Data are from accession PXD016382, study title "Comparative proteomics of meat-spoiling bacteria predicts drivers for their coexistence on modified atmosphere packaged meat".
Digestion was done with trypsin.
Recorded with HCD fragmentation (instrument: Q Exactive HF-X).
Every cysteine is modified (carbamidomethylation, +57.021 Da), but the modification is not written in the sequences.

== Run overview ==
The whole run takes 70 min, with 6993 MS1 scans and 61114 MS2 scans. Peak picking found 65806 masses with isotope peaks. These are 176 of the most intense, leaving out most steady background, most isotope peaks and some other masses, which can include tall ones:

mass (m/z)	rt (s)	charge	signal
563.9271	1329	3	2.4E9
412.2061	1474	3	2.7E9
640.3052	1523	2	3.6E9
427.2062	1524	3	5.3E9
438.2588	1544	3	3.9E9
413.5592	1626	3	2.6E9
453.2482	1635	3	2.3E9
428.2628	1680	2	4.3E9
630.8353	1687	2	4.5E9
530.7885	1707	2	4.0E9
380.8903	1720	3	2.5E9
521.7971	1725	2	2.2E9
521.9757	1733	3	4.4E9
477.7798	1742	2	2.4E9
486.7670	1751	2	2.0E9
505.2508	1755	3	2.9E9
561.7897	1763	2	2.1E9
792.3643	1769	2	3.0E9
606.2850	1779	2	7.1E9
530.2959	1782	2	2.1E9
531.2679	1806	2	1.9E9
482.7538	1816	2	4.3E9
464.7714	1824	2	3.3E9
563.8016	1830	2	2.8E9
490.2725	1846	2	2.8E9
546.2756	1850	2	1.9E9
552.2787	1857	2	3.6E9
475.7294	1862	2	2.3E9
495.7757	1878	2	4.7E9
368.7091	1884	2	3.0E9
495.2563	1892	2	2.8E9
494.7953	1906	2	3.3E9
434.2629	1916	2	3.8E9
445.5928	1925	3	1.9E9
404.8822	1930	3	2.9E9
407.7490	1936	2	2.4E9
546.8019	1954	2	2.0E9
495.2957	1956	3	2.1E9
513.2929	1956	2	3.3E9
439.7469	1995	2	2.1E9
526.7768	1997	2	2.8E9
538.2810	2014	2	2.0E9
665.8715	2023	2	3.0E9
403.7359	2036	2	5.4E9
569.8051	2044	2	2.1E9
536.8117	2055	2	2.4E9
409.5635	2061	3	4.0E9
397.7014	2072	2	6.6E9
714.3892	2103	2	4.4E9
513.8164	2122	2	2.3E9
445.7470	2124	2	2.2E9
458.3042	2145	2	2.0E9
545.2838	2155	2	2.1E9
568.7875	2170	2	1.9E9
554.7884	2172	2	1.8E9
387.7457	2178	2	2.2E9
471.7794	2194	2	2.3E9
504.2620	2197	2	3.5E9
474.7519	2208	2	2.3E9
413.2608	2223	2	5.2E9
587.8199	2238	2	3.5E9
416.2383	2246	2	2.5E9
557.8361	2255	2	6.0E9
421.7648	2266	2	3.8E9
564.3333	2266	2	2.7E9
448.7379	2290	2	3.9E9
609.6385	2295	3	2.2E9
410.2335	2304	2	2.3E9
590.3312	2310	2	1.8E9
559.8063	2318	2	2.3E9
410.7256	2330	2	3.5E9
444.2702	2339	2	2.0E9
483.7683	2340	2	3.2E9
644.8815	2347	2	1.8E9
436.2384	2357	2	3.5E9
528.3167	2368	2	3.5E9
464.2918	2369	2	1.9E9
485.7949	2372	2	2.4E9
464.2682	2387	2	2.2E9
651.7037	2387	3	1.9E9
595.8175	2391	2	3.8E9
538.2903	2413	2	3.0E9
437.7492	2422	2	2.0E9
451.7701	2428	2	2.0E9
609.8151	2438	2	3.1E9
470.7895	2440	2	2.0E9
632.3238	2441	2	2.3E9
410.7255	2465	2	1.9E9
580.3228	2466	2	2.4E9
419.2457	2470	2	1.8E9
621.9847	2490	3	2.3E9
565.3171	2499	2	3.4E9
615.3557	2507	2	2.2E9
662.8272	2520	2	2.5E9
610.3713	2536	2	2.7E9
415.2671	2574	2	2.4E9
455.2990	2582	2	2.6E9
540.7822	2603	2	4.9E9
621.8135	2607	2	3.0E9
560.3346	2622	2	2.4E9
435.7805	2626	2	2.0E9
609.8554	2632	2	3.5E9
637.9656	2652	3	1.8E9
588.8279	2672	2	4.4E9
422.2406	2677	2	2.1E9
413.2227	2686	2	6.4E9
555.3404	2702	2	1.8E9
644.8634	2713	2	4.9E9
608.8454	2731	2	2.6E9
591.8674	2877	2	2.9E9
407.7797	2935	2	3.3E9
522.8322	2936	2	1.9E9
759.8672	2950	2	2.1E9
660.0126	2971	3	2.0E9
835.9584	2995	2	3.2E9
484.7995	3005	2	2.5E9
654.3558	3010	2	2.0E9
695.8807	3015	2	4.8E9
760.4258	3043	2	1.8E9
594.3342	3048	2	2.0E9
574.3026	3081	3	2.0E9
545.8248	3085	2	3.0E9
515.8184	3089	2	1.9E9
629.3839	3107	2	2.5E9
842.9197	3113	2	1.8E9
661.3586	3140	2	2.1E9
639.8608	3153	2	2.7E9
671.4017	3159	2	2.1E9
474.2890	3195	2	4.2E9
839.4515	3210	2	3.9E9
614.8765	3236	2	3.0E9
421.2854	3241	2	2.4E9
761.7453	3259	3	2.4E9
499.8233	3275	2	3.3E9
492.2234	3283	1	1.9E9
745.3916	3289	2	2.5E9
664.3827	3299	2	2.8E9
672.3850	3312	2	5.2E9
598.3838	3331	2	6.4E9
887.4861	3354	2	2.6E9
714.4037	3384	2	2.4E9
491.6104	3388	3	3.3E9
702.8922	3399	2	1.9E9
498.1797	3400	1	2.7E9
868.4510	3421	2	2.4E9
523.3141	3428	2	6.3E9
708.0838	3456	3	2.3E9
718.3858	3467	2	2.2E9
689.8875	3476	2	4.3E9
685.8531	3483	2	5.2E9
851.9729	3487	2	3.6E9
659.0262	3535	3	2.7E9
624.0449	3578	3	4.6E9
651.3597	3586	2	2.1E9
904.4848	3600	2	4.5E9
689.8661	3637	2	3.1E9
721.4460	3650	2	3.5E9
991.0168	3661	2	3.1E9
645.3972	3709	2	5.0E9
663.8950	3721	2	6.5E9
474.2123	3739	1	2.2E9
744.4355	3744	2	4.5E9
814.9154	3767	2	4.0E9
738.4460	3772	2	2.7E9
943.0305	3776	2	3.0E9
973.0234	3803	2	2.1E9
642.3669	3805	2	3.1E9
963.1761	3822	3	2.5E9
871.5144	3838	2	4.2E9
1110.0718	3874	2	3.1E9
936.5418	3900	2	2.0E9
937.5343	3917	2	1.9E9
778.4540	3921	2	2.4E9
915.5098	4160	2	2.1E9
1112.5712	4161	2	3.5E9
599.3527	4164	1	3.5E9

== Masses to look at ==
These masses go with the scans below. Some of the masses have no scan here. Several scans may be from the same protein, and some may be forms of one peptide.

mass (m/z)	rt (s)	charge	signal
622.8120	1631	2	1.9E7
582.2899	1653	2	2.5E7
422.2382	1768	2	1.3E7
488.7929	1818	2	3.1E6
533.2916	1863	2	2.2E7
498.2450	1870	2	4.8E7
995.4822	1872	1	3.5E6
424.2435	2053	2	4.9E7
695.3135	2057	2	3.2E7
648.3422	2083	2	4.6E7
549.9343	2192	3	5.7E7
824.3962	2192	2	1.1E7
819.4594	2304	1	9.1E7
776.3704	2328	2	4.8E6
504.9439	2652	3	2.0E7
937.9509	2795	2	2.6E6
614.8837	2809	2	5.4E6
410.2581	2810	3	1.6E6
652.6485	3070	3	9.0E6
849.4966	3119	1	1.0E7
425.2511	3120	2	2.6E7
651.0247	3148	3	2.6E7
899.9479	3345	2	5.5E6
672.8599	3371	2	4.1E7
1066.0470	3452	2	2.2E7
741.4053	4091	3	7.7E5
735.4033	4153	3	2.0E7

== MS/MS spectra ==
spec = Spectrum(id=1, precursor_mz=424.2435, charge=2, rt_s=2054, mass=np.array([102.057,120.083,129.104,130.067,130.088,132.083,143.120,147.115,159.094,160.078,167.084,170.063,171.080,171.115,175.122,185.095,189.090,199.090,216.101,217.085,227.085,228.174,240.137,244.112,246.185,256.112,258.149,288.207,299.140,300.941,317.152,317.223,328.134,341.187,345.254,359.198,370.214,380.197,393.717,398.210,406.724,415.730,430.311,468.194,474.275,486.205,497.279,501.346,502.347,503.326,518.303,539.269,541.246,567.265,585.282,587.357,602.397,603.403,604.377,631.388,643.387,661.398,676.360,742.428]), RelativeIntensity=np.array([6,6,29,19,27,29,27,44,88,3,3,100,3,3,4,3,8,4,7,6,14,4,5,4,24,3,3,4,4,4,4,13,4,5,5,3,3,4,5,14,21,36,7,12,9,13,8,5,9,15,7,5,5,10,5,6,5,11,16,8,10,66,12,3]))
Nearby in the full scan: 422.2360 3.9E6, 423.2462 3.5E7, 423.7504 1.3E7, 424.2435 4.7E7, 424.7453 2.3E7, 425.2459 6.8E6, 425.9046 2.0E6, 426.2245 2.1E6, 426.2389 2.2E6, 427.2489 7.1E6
Top hit: WGTGTVVK (confidence 99%)
Source protein: ATP-dependent DNA helicase (pcrA, A0A7Z8D0C1)
Peaks accounted for: 129.10 y1-H2O, 130.09 y1-NH3, 147.12 y1, 159.09 imm. W, 216.10 internal GTG, 228.17 y2-H2O, 240.14 internal GTV-H2O, 244.11 b2, 246.19 y2, 258.15 internal GTV, 317.15 internal GTGT, 345.25 y3, 359.20 internal TGTV, 415.73 precursor-NH3++, 503.33 y5, 604.38 y6, 643.39 y7-H2O, 661.40 y7

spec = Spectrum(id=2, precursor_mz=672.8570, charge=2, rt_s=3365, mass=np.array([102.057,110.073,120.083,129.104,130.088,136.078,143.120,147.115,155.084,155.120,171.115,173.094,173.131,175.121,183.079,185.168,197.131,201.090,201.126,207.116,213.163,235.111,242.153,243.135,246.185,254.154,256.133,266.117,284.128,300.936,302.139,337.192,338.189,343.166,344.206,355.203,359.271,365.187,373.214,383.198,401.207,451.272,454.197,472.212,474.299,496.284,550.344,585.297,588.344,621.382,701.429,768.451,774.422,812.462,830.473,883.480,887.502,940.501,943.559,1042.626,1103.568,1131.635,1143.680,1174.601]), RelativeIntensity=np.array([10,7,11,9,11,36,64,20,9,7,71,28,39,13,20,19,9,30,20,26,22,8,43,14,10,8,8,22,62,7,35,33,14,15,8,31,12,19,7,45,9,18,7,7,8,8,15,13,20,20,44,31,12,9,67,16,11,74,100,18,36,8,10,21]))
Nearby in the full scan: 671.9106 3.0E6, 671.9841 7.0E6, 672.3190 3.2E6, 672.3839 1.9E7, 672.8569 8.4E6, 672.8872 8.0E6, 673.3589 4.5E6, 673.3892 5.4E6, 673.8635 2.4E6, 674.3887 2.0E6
Top hit: GLAYGDFAVLYR (confidence 90%)
Source protein: ATP-dependent DNA helicase (pcrA, A0A7Z8D0C1)
Peaks accounted for: 120.08 imm. F, 136.08 imm. Y, 143.12 a2, 171.12 b2, 175.12 y1, 242.15 b3, 338.19 y2, 451.27 y3, 550.34 y4, 621.38 y5, 768.45 y6, 883.48 y7, 940.50 y8, 1103.57 y9, 1174.60 y10
Further peaks fit a co-eluting peptide: EATVLELNDLVK, 2+, precursor 672.39. Ions: 147.12 y1, 201.09 b2, 246.19 y2, 302.14 b3, 359.27 y3, 401.21 b4, 474.30 y4, 588.34 y5, 701.43 y6, 830.47 y7, 943.56 y8, 1042.63 y9, 1143.68 y10

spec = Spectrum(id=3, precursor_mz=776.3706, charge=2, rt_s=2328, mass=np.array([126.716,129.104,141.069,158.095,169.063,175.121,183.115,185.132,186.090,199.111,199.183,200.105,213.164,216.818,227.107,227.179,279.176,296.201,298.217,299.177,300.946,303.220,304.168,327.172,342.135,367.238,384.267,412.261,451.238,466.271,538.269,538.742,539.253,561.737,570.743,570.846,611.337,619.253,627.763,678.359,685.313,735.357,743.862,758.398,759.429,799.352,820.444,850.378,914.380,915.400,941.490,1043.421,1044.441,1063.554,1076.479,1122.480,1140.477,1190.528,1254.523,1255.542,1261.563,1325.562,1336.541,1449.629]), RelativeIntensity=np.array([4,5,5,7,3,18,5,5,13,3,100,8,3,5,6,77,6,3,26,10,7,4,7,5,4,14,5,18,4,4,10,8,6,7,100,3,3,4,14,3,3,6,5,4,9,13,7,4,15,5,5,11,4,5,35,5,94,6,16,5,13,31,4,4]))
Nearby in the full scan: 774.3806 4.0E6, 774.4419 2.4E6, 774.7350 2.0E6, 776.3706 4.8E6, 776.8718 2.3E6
Top hit: LIANPEDNM(ox)SFER (confidence 99%)
Source protein: ATP-dependent DNA helicase (pcrA, A0A7Z8D0C1)
Peaks accounted for: 158.10 y1-NH3, 175.12 y1, 185.13 internal IA, 186.09 internal AN, 199.11 internal PE-CO, 199.18 a2, 227.11 internal PE, 227.18 b2, 298.22 b3, 299.18 internal IAN, 304.17 y2, 342.14 internal PED, 384.27 a4, 412.26 b4, 451.24 y3, 538.27 y4, 538.74 y9-CH4SO++, 561.74 y9-H2O++, 570.74 y9++, 619.25 y10-NH3++, 627.76 y10++, 685.31 y5, 735.36 y6-CH4SO, 799.35 y6, 850.38 y7-CH4SO, 914.38 y7, 1043.42 y8, 1076.48 y9-CH4SO, 1140.48 y9, 1190.53 y10-CH4SO, 1254.52 y10, 1261.56 y11-CH4SO, 1325.56 y11

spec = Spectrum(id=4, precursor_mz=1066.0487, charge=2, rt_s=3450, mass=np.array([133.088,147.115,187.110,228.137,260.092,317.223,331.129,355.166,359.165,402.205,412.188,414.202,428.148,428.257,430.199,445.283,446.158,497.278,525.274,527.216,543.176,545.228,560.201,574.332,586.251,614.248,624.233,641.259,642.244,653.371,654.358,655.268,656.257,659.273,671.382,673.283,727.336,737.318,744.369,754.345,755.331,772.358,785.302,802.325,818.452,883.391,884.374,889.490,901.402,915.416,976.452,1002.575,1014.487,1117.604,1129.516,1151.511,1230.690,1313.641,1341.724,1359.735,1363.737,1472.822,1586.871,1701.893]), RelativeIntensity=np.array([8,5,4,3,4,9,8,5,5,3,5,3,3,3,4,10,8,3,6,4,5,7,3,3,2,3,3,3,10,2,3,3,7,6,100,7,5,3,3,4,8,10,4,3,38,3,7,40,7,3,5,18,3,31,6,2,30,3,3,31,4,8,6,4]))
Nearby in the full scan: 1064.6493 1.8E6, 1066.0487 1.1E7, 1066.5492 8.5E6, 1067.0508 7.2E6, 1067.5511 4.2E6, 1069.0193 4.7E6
Top hit: VSGDADNLELDIAFPEQGIK (confidence 99%)
Source protein: ATP-dependent DNA helicase (pcrA, A0A7Z8D0C1)
Peaks accounted for: 147.12 y1, 187.11 b2, 228.14 internal NL, 260.09 internal SGD, 317.22 y3, 331.13 internal SGDA, 355.17 internal PEQ, 359.17 b4, 402.21 a5, 412.19 b5-H2O, 414.20 internal ADNL, 428.26 y4-NH3, 430.20 b5, 445.28 y4, 525.27 internal PEQGI, 527.22 b6-H2O, 545.23 b6, 574.33 y5, 641.26 b7-H2O, 642.24 b7-NH3, 653.37 y6-H2O, 654.36 y6-NH3, 659.27 b7, 671.38 y6, 754.35 b8-H2O, 755.33 b8-NH3, 772.36 b8, 818.45 y7, 883.39 b9-H2O, 884.37 b9-NH3, 889.49 y8, 901.40 b9, 1002.58 y9, 1014.49 b10, 1117.60 y10, 1129.52 b11, 1230.69 y11, 1313.64 b13, 1341.72 y12-H2O, 1359.74 y12, 1472.82 y13, 1586.87 y14, 1701.89 y15

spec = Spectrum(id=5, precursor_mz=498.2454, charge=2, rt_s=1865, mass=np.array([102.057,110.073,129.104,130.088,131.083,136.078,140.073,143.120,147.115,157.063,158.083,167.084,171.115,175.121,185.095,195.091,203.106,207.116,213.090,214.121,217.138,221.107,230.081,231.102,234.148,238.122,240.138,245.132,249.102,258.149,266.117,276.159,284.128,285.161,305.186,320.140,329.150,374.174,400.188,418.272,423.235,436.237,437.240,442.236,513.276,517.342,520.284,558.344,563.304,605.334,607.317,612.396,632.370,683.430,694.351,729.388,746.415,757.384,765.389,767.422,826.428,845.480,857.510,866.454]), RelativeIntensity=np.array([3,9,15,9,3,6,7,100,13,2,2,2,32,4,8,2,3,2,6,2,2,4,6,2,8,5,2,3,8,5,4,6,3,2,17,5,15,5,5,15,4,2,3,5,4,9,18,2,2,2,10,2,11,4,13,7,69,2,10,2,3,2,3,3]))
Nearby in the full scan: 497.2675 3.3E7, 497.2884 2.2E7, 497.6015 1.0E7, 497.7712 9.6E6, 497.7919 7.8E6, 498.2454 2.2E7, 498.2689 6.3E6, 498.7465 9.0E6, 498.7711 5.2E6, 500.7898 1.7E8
Top hit: ETASSPFEK (confidence 99%)
Source protein: ATP-dependent DNA helicase (pcrA, A0A7Z8D0C1)
Peaks accounted for: 102.06 a1, 129.10 y1-H2O, 130.09 y1-NH3, 147.12 y1, 203.11 a2, 213.09 b2-H2O, 231.10 b2, 258.15 y2-H2O, 276.16 y2, 284.13 b3-H2O, 520.28 y4, 607.32 y5, 694.35 y6, 765.39 y7

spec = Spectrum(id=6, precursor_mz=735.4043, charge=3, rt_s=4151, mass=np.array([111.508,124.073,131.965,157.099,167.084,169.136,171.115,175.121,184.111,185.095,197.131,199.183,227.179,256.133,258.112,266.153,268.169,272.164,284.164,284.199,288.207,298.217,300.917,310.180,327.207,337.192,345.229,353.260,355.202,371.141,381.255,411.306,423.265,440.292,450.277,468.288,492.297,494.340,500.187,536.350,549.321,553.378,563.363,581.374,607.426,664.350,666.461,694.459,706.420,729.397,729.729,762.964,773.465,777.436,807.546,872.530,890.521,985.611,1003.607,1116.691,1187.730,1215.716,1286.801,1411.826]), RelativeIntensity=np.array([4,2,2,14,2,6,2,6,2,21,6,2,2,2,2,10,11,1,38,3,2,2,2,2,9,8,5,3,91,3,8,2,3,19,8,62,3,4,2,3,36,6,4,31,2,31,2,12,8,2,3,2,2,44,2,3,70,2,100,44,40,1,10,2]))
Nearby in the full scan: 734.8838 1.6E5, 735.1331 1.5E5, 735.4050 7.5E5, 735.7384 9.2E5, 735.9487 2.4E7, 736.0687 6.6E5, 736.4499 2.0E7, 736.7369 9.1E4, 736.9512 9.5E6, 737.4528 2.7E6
Top hit: QMQEYLPVTELVEEVLKR (confidence 90%)
Source protein: ATP-dependent DNA helicase (pcrA, A0A7Z8D0C1)
Peaks accounted for: 175.12 y1, 371.14 b3-NH3, 500.19 b4-NH3, 549.32 y9-NH3++, 706.42 y12++, 729.40 precursor-H2O+++, 729.73 precursor-NH3+++, 762.96 y13++, 773.47 y6, 872.53 y7, 985.61 y8, 1215.72 y10, 1411.83 y12
Further peaks fit a co-eluting peptide: SPVAIIILDGFGLR, 2+, precursor 735.95. Ions: 185.10 b2, 284.16 b3, 288.21 y2, 345.23 y3, 355.20 b4, 468.29 b5, 492.30 y4, 581.37 b6, 664.35 y6, 694.46 b7, 777.44 y7, 807.55 b8, 890.52 y8, 1003.61 y9, 1116.69 y10, 1187.73 y11, 1286.80 y12

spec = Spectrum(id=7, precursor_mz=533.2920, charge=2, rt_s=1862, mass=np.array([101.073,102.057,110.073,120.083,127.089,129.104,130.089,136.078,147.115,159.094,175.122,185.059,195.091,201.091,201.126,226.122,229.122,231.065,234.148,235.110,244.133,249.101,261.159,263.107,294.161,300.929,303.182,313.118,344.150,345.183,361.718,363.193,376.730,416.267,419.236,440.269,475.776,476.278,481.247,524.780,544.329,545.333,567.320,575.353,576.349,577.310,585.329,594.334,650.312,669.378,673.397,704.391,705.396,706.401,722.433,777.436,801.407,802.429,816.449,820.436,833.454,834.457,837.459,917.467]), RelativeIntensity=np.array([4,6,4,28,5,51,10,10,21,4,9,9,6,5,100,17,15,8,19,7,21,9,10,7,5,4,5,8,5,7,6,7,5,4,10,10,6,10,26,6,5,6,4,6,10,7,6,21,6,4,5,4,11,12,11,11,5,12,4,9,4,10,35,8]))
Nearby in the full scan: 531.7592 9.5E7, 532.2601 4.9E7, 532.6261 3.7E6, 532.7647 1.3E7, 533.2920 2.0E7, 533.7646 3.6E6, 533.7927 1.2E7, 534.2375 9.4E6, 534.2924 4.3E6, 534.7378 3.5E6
Top hit: DIDKIGYNK (confidence 99%)
Source protein: ATP-dependent DNA helicase (pcrA, A0A7Z8D0C1)
Peaks accounted for: 129.10 y1-H2O, 130.09 y1-NH3, 136.08 imm. Y, 147.12 y1, 201.13 a2, 229.12 b2, 244.13 y2-NH3, 261.16 y2, 344.15 b3, 361.72 y6++, 419.24 y7++, 475.78 y8++, 481.25 y4, 524.78 precursor-NH3++, 567.32 b5-H2O, 577.31 y5-NH3, 585.33 b5, 594.33 y5, 722.43 y6, 820.44 y7-NH3, 837.46 y7

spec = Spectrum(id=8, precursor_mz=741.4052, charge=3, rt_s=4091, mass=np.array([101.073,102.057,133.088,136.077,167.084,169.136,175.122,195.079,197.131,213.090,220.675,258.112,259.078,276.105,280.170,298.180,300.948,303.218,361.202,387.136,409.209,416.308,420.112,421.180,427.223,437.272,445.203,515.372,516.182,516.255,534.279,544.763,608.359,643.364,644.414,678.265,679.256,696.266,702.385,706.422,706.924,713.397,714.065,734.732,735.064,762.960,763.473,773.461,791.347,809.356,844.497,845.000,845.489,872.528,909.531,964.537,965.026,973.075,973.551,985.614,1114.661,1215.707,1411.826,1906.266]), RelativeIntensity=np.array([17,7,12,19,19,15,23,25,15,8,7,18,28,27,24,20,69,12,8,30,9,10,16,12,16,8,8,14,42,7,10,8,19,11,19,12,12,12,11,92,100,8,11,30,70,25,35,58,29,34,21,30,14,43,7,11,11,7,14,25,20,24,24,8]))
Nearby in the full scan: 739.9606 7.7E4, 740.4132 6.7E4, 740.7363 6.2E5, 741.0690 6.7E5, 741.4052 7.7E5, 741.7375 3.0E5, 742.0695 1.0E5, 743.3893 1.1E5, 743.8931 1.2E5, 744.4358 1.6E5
Top hit: QM(ox)QEYLPVTELVEEVLKR isolated at M+2 (confidence 99%)
Source protein: ATP-dependent DNA helicase (pcrA, A0A7Z8D0C1)
Peaks accounted for: 101.07 a1, 102.06 imm. E, 136.08 imm. Y, 169.14 internal PV-CO, 175.12 y1, 197.13 internal PV, 258.11 internal QE, 259.08 b2-NH3, 276.11 b2, 280.17 internal PVT-H2O, 298.18 internal PVT, 303.22 y2, 387.14 b3-NH3, 416.31 y3, 427.22 internal PVTE, 515.37 y4, 516.18 b4-NH3, 608.36 y10++, 644.41 y5, 678.27 b5-H2O, 679.26 b5-NH3, 696.27 b5, 706.42 y12++, 706.92 y12++ 13C, 734.73 precursor-H2O+++, 735.06 precursor-NH3+++, 762.96 y13++, 773.46 y6, 791.35 b6-H2O, 809.36 b6, 844.50 y14++, 845.00 y14++ 13C, 872.53 y7, 964.54 y16-NH3++, 985.61 y8, 1114.66 y9, 1215.71 y10, 1411.83 y12

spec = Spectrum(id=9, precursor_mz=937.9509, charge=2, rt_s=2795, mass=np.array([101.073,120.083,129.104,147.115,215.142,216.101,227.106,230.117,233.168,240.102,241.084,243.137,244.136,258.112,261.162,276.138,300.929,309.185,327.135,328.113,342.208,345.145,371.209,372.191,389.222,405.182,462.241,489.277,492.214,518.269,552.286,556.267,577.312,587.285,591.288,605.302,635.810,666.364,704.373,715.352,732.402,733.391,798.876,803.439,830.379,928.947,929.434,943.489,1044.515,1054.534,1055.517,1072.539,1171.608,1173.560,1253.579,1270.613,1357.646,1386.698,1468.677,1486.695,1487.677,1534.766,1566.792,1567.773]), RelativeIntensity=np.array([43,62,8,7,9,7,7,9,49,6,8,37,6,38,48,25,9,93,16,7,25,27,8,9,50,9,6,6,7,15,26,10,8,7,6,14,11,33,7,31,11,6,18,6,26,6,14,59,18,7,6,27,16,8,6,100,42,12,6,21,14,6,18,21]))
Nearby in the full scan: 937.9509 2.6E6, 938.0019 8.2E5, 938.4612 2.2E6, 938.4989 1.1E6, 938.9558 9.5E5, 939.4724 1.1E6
Top hit: LFQESPETLDYYQNK (confidence 90%)
Source protein: ATP-dependent DNA helicase (pcrA, A0A7Z8D0C1)
Peaks accounted for: 101.07 imm. Q, 120.08 imm. F, 129.10 y1-H2O, 147.12 y1, 215.14 internal TL, 227.11 internal PE, 230.12 internal QE-CO, 233.17 a2, 240.10 internal QE-H2O, 244.14 y2-NH3, 258.11 internal QE, 261.16 b2, 276.14 internal FQ, 327.14 internal QES-H2O, 345.15 internal QES, 371.21 b3-H2O, 389.22 b3, 405.18 internal FQE, 492.21 internal FQES, 518.27 b4, 552.29 y4, 556.27 internal PETLD, 587.29 y9++, 605.30 b5, 635.81 y10++, 715.35 y5, 798.88 y13-H2O++, 830.38 y6, 928.95 precursor-H2O++, 1044.52 y8, 1173.56 y9, 1253.58 y10-NH3, 1270.61 y10, 1357.65 y11, 1468.68 b12-H2O, 1486.70 b12

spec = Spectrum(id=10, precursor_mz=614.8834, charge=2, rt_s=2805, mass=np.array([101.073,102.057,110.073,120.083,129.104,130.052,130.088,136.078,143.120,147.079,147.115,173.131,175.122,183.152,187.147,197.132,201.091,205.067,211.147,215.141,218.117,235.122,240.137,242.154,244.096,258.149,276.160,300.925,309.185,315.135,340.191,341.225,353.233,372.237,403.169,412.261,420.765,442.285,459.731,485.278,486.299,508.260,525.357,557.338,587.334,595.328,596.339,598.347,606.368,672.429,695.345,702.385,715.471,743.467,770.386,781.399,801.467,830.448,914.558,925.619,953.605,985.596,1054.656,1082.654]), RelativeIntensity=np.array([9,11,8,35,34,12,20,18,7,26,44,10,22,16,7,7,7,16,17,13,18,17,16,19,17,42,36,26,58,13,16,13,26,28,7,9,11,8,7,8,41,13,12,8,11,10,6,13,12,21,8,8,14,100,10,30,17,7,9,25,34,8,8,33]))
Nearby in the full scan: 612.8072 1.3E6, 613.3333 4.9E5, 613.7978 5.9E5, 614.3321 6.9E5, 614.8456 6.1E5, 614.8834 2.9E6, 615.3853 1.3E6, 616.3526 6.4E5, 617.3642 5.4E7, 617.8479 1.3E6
Top hit: RLLAAFAPIEK (confidence 99%)
Source protein: ATP-dependent DNA helicase (pcrA, A0A7Z8D0C1)
Peaks accounted for: 102.06 imm. E, 120.08 imm. F, 129.10 y1-H2O, 130.09 y1-NH3, 147.12 y1, 258.15 y2-H2O, 276.16 y2, 340.19 internal PIE, 372.24 b7++, 420.77 b8++, 486.30 y4, 525.36 b5, 557.34 y5, 606.37 precursor-NH3++, 672.43 b6, 715.47 a7, 743.47 b7, 953.61 b9, 1054.66 a10, 1082.65 b10
Further peaks fit a co-eluting peptide: NEALTILNNAR, 2+, precursor 614.84. Ions: 175.12 y1, 244.10 b2, 315.14 b3, 587.33 y5, 801.47 y7, 914.56 y8, 985.60 y9

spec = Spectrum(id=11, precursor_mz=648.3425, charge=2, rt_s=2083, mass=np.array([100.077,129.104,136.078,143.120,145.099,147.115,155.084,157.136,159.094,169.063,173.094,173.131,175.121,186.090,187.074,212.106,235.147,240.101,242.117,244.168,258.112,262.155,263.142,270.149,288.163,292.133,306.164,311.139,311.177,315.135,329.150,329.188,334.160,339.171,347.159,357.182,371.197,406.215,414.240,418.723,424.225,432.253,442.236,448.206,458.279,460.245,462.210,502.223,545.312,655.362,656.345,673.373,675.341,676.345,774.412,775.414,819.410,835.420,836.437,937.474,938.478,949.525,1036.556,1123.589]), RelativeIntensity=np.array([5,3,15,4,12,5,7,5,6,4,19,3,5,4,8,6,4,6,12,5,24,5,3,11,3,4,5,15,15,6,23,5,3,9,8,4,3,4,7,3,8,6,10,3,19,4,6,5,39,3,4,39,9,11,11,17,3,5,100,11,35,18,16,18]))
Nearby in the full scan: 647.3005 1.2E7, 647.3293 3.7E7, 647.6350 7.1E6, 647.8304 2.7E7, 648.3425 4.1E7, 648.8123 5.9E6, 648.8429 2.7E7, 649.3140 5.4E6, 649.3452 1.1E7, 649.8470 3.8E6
Top hit: ATSSIYQSPVSR (confidence 99%)
Source protein: ATP-dependent DNA helicase (pcrA, A0A7Z8D0C1)
Peaks accounted for: 136.08 imm. Y, 145.10 a2, 155.08 b2-H2O, 173.09 b2, 175.12 y1, 242.12 b3-H2O, 262.16 y2, 292.13 internal YQ, 329.15 b4-H2O, 347.16 b4, 371.20 internal SPVS, 418.72 y7++, 432.25 a5, 442.24 b5-H2O, 458.28 y4, 460.25 b5, 545.31 y5, 655.36 y6-H2O, 656.35 y6-NH3, 673.37 y6, 819.41 y7-NH3, 836.44 y7, 949.53 y8, 1036.56 y9, 1123.59 y10
Further peaks fit a co-eluting peptide: EGAVYVNDEAVK, 2+, precursor 647.33. Ions: 147.12 y1, 187.07 b2, 258.11 b3, 357.18 b4, 675.34 y6, 774.41 y7, 937.47 y8

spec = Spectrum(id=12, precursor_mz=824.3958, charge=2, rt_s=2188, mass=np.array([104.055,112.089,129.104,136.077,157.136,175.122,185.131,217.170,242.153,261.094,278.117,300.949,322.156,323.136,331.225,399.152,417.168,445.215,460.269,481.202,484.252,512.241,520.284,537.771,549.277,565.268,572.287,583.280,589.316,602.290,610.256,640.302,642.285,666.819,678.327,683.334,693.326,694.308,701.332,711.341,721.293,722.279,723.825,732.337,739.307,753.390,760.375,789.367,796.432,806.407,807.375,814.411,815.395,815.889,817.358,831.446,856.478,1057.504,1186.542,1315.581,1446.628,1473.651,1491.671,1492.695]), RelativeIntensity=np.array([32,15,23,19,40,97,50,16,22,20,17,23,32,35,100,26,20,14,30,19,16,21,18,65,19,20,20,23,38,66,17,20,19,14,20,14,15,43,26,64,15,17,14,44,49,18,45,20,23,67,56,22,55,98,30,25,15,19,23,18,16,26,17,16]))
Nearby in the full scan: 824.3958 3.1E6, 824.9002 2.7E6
Top hit: ALMEENELEEERR (confidence 99%)
Source protein: ATP-dependent DNA helicase (pcrA, A0A7Z8D0C1)
Peaks accounted for: 104.06 imm. M, 112.09 imm. R-NH3, 157.14 a2, 175.12 y1, 185.13 b2, 261.09 internal ME, 331.23 y2, 445.22 b4, 460.27 y3, 537.77 y8++, 572.29 y4-NH3, 589.32 y4, 602.29 y9++, 666.82 y10++, 701.33 y5-NH3, 723.83 y11-NH3++, 732.34 y11++, 814.41 y6-NH3, 815.40 precursor-H2O++, 815.89 precursor-NH3++, 817.36 b7, 831.45 y6, 1057.50 y8-NH3, 1186.54 y9-NH3, 1446.63 y11-NH3

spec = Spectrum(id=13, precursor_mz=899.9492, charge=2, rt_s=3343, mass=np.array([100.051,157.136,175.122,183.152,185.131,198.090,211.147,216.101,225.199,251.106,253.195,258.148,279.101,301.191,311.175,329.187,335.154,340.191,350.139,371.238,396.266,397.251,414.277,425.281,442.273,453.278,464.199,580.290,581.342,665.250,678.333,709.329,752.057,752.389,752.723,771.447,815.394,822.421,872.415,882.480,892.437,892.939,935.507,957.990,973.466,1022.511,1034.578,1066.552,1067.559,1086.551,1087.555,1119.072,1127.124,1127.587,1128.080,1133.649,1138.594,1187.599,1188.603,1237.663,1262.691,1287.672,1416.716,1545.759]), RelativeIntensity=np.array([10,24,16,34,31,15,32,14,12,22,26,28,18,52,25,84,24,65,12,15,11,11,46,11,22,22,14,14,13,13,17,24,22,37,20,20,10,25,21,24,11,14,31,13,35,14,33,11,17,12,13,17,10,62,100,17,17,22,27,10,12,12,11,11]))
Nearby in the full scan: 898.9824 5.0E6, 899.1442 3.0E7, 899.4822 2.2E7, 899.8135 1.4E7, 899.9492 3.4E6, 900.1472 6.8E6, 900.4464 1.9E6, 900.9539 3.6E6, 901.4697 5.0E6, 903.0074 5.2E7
Top hit: DYADAEVVLLEQNYR isolated at M+1 (confidence 99%)
Source protein: ATP-dependent DNA helicase (pcrA, A0A7Z8D0C1)
Peaks accounted for: 175.12 y1, 251.11 a2, 279.10 b2, 350.14 b3, 580.29 y4, 665.25 b6, 709.33 y5, 822.42 y6, 935.51 y7, 1034.58 y8, 1133.65 y9, 1262.69 y10

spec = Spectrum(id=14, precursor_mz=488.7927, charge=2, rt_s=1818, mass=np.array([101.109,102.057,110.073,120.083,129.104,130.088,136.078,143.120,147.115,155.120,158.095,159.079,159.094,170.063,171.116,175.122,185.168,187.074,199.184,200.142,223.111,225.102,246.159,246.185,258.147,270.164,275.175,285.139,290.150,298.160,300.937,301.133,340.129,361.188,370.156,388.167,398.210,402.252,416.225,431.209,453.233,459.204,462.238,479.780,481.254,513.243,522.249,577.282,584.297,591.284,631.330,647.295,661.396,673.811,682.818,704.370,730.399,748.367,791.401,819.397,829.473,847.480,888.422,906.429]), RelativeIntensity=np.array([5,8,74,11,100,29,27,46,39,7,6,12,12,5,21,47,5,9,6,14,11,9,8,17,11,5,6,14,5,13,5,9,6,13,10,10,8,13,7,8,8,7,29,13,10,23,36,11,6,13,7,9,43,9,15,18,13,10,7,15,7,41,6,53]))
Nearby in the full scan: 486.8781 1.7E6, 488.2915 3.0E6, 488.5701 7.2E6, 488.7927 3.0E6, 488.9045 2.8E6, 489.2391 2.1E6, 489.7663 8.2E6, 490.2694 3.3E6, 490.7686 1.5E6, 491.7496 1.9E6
Top hit: KWGTGTVVK isolated at M+1 (confidence 99%)
Source protein: ATP-dependent DNA helicase (pcrA, A0A7Z8D0C1)
Peaks accounted for: 101.11 a1, 129.10 y1-H2O, 130.09 y1-NH3, 147.12 y1, 159.09 imm. W, 246.19 y2, 258.15 internal GTV, 298.16 b2-NH3, 479.78 precursor-NH3++, 631.33 b6, 661.40 y7, 730.40 b7, 829.47 b8, 847.48 y8

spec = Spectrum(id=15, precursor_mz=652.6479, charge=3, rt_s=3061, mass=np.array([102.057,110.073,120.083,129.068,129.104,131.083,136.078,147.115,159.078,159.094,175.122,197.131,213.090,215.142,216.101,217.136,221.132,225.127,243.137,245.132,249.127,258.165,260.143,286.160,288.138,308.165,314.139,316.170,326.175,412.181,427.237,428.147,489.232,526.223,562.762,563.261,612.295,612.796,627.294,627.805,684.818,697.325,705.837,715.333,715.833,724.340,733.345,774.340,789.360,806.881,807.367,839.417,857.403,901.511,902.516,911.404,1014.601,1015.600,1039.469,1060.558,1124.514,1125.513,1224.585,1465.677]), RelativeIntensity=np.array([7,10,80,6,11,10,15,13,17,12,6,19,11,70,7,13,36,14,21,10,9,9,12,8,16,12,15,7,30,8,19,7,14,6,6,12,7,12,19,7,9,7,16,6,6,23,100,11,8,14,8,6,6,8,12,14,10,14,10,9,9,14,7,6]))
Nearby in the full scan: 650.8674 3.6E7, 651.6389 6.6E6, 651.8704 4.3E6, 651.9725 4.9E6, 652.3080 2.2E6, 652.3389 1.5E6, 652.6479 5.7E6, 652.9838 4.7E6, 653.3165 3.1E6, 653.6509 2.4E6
Top hit: TGGNDVWVSTFHSMCVR isolated at M+3 (confidence 75%)
Source protein: ATP-dependent DNA helicase (pcrA, A0A7Z8D0C1), if the peptide is right
Peaks accounted for: 110.07 imm. H, 120.08 imm. F, 131.08 a2, 159.08 b2, 159.09 imm. W, 175.12 y1, 216.10 b3, 428.15 b5-NH3, 562.76 y9++, 563.26 y9++ 13C, 612.30 y10++, 612.80 y10++ 13C, 789.36 y6, 1124.51 y9, 1125.51 y9 13C

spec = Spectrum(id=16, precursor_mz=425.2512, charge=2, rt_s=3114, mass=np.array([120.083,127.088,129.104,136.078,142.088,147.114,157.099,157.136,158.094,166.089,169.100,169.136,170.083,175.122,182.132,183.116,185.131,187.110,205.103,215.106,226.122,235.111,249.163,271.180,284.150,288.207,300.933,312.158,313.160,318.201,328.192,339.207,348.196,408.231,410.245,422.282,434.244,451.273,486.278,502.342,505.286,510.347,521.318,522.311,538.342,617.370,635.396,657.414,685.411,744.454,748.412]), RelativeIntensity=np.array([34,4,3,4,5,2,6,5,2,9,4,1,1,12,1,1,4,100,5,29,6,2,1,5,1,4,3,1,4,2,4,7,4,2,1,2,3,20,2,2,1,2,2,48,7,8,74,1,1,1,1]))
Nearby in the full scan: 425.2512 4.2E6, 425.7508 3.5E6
Top hit: DVLAYLR (confidence 99%)
Source protein: ATP-dependent DNA helicase (pcrA, A0A7Z8D0C1)
Peaks accounted for: 136.08 imm. Y, 157.14 internal LA-CO, 158.09 y1-NH3, 175.12 y1, 185.13 internal LA, 187.11 a2, 215.11 b2, 235.11 internal AY, 271.18 y2-NH3, 288.21 y2, 318.20 y5++, 328.19 b3, 348.20 internal LAY, 434.24 y3-NH3, 451.27 y3, 505.29 y4-NH3, 522.31 y4, 635.40 y5

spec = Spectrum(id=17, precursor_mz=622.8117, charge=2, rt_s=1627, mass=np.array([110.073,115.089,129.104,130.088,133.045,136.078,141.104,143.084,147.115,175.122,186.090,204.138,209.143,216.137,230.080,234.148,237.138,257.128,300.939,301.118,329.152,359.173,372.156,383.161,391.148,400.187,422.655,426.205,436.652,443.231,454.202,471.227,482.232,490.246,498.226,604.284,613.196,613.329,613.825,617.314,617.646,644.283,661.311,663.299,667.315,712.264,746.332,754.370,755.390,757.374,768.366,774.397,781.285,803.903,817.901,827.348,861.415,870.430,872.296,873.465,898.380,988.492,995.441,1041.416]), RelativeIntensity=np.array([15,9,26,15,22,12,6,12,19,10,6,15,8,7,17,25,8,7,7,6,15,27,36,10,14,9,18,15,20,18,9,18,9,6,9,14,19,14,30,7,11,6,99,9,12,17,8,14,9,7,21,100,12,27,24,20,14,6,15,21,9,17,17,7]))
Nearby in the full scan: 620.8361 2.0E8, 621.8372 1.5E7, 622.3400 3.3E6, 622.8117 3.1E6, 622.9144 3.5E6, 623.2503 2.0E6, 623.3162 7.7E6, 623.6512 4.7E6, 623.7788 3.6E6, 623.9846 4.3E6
Top hit: AANDVIGNNSNR (confidence 99%)
Source protein: ATP-dependent DNA helicase (pcrA, A0A7Z8D0C1)
Peaks accounted for: 115.09 a2, 143.08 b2, 175.12 y1, 257.13 b3, 301.12 internal AND, 329.15 internal NDV, 359.17 y3-NH3, 372.16 b4, 400.19 internal ANDV, 443.23 a5, 454.20 b5-NH3, 471.23 b5, 490.25 y4, 604.28 y5, 644.28 y6-NH3, 661.31 y6, 757.37 y7-NH3, 774.40 y7, 873.47 y8, 988.49 y9

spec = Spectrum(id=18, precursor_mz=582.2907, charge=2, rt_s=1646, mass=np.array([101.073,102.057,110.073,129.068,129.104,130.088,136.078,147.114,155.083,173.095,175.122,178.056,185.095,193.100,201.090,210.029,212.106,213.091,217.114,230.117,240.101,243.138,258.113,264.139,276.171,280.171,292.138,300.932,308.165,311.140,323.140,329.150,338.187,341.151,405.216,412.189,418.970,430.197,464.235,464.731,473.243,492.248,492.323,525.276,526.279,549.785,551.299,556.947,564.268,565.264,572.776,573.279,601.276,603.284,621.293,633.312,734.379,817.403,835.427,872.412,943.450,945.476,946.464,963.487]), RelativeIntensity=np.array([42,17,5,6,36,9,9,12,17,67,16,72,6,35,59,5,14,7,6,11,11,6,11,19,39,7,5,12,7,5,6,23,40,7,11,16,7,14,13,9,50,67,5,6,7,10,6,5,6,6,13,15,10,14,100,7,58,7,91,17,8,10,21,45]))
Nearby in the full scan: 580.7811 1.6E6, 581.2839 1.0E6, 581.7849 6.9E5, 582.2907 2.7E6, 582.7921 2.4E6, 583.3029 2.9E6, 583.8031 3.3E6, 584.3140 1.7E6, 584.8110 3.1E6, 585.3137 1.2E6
Top hit: AEQTLESETR (confidence 99%)
Source protein: ATP-dependent DNA helicase (pcrA, A0A7Z8D0C1)
Peaks accounted for: 101.07 imm. Q, 102.06 imm. E, 173.10 a2, 175.12 y1, 201.09 b2, 212.11 internal QT-H2O, 230.12 internal QT, 240.10 internal EQ-H2O, 243.14 internal LE, 258.11 internal EQ, 276.17 y2, 311.14 b3-H2O, 329.15 b3, 405.22 y3, 412.19 b4-H2O, 430.20 b4, 473.24 y8-H2O++, 492.25 y4, 525.28 b5-H2O, 573.28 precursor-H2O++, 603.28 y5-H2O, 621.29 y5, 734.38 y6, 835.43 y7, 945.48 y8-H2O, 946.46 y8-NH3, 963.49 y8

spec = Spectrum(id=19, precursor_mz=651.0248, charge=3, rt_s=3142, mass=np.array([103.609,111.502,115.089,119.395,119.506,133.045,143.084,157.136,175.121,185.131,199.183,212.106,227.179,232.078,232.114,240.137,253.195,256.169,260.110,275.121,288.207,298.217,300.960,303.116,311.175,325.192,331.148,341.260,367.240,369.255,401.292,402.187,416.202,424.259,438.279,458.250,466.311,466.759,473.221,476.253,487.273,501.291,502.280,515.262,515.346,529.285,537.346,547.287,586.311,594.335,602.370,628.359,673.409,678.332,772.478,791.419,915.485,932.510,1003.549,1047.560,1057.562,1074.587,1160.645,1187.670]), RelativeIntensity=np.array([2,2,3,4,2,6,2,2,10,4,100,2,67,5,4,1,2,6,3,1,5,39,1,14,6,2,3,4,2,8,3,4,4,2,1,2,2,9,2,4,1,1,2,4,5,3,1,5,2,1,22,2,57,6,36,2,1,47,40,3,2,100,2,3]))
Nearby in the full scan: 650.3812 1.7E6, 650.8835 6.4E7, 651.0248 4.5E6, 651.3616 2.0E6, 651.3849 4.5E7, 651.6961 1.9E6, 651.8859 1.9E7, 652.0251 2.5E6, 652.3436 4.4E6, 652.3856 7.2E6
Top hit: EAVIHTEGPLLIMAGAGSGK (confidence 90%)
Source protein: ATP-dependent DNA helicase (pcrA, A0A7Z8D0C1)
Peaks accounted for: 476.25 y6, 529.29 y7-H2O, 547.29 y7, 628.36 b12-H2O++, 678.33 y8, 791.42 y9, 1047.56 b10, 1160.65 b11

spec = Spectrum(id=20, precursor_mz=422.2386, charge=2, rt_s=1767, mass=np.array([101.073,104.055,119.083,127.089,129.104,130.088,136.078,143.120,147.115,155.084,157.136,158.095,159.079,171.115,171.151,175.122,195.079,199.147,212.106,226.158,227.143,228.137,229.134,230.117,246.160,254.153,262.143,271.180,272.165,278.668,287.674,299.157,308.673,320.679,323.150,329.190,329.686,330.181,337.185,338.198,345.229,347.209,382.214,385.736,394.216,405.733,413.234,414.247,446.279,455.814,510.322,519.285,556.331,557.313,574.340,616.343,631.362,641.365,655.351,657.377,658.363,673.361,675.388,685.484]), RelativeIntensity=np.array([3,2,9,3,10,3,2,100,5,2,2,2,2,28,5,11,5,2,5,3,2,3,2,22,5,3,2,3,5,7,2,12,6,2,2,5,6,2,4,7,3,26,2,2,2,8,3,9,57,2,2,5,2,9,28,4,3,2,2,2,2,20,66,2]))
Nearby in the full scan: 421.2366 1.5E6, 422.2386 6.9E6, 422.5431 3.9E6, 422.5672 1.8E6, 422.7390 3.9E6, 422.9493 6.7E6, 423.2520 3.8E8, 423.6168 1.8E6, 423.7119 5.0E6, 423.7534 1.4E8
Top hit: GIGPGTVDK (confidence 99%)
Source protein: ATP-dependent DNA helicase (pcrA, A0A7Z8D0C1)
Peaks accounted for: 129.10 y1-H2O, 130.09 y1-NH3, 143.12 a2, 147.12 y1, 171.12 b2, 212.11 internal GPG, 228.14 b3, 262.14 y2, 308.67 y6++, 337.19 y7++, 382.21 b5, 413.23 precursor-H2O++, 519.29 y5, 616.34 y6, 655.35 y7-H2O, 673.36 y7

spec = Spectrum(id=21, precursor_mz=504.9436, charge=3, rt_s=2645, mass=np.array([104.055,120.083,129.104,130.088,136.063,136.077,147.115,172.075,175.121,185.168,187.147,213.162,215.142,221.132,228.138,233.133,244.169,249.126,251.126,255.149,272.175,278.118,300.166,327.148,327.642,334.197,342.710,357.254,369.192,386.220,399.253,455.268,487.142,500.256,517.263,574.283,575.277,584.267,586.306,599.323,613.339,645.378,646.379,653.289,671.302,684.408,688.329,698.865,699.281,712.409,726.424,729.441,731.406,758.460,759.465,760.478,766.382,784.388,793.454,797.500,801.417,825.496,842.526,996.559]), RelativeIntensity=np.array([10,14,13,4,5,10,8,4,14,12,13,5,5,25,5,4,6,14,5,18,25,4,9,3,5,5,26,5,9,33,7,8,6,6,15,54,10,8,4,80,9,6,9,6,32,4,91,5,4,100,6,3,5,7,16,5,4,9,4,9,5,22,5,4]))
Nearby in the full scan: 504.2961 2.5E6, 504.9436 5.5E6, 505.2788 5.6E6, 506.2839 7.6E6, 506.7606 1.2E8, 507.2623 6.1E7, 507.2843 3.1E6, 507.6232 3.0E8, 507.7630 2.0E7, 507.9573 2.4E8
Top hit: VLRDDLLNGMNPR (confidence 99%)
Source protein: ATP-dependent DNA helicase (pcrA, A0A7Z8D0C1)
Peaks accounted for: 104.06 imm. M, 172.08 internal NG, 175.12 y1, 185.17 a2, 213.16 b2, 228.14 internal LN, 255.15 y2-NH3, 272.18 y2, 300.17 b5++, 369.19 y3-NH3, 386.22 y3, 500.26 internal LRDD, 517.26 y4, 574.28 y5, 599.32 b5, 671.30 y6-NH3, 684.41 a6, 688.33 y6, 698.87 y12-NH3++, 712.41 b6, 784.39 y7-NH3, 797.50 a7, 801.42 y7, 825.50 b7, 996.56 b9

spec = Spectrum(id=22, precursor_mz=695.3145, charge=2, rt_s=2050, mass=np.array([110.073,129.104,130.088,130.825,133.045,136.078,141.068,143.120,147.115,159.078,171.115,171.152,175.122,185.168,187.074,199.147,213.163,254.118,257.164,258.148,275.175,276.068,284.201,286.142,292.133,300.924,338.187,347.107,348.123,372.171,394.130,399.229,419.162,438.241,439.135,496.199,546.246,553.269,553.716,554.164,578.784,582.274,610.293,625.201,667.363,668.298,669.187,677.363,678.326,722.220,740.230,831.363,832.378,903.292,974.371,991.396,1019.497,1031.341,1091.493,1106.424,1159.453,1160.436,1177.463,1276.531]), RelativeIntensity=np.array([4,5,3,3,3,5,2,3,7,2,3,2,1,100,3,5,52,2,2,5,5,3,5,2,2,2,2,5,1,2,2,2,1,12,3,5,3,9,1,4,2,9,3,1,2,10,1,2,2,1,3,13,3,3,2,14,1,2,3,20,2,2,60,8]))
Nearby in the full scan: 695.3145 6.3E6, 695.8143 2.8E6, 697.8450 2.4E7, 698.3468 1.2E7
Top hit: IVADCYDDYQK (confidence 99%)
Source protein: ATP-dependent DNA helicase (pcrA, A0A7Z8D0C1)
Peaks accounted for: 129.10 y1-H2O, 130.09 y1-NH3, 133.05 imm. C(cam), 136.08 imm. Y, 143.12 internal VA-CO, 147.12 y1, 159.08 internal AD-CO, 171.12 internal VA, 185.17 a2, 187.07 internal AD, 213.16 b2, 257.16 y2-H2O, 258.15 y2-NH3, 275.18 y2, 276.07 internal DC, 284.20 b3, 286.14 internal VAD, 292.13 internal YQ, 347.11 internal ADC, 394.13 internal YDD, 399.23 b4, 438.24 y3, 439.14 internal DCY, 496.20 y7++, 553.27 y4, 553.72 y8++, 554.16 internal DCYD, 668.30 y5, 831.36 y6, 974.37 y7-NH3, 991.40 y7, 1106.42 y8, 1159.45 y9-H2O, 1160.44 y9-NH3, 1177.46 y9, 1276.53 y10

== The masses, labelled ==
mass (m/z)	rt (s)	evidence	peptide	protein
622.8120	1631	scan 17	AANDVIGNNSNR	pcrA
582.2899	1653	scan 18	AEQTLESETR	pcrA
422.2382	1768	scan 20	GIGPGTVDK	pcrA
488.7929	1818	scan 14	KWGTGTVVK isolated at M+1	pcrA
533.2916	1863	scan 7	DIDKIGYNK	pcrA
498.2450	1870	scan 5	ETASSPFEK	pcrA
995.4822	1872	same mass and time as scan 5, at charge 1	ETASSPFEK	pcrA
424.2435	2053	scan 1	WGTGTVVK	pcrA
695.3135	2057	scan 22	IVADCYDDYQK	pcrA
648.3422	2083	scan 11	ATSSIYQSPVSR	pcrA
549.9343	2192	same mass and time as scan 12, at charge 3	ALMEENELEEERR	pcrA
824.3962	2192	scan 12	ALMEENELEEERR	pcrA
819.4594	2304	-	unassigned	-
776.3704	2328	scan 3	LIANPEDNM(ox)SFER	pcrA
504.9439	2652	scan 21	VLRDDLLNGMNPR	pcrA
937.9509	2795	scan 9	LFQESPETLDYYQNK	pcrA
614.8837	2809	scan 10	RLLAAFAPIEK	pcrA
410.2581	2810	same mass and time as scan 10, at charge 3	RLLAAFAPIEK	pcrA
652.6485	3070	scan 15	TGGNDVWVSTFHSMCVR isolated at M+3 (uncertain)	pcrA, if the peptide is right
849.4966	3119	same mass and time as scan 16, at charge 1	DVLAYLR	pcrA
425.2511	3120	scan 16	DVLAYLR	pcrA
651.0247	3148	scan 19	EAVIHTEGPLLIMAGAGSGK	pcrA
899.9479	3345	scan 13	DYADAEVVLLEQNYR isolated at M+1	pcrA
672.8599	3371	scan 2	GLAYGDFAVLYR	pcrA
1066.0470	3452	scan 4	VSGDADNLELDIAFPEQGIK	pcrA
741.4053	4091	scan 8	QM(ox)QEYLPVTELVEEVLKR isolated at M+2	pcrA
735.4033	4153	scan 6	QMQEYLPVTELVEEVLKR	pcrA

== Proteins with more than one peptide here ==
- Scans 1, 2, 3, 4, 5, 6, 7, 8, 9, 10, 11, 12, 13, 14, 16, 17, 18, 19, 20, 21 and 22: 20 peptides of ATP-dependent DNA helicase (pcrA, A0A7Z8D0C1). These scans cover residues 2-14, 17-36, 102-110, 162-181, 201-215, 272-286, 294-305, 347-358, 393-412, 420-428, 472-489, 498-507, 586-598, 669-680 and 701-740 of its 741 residues. Scan 15 may belong here too.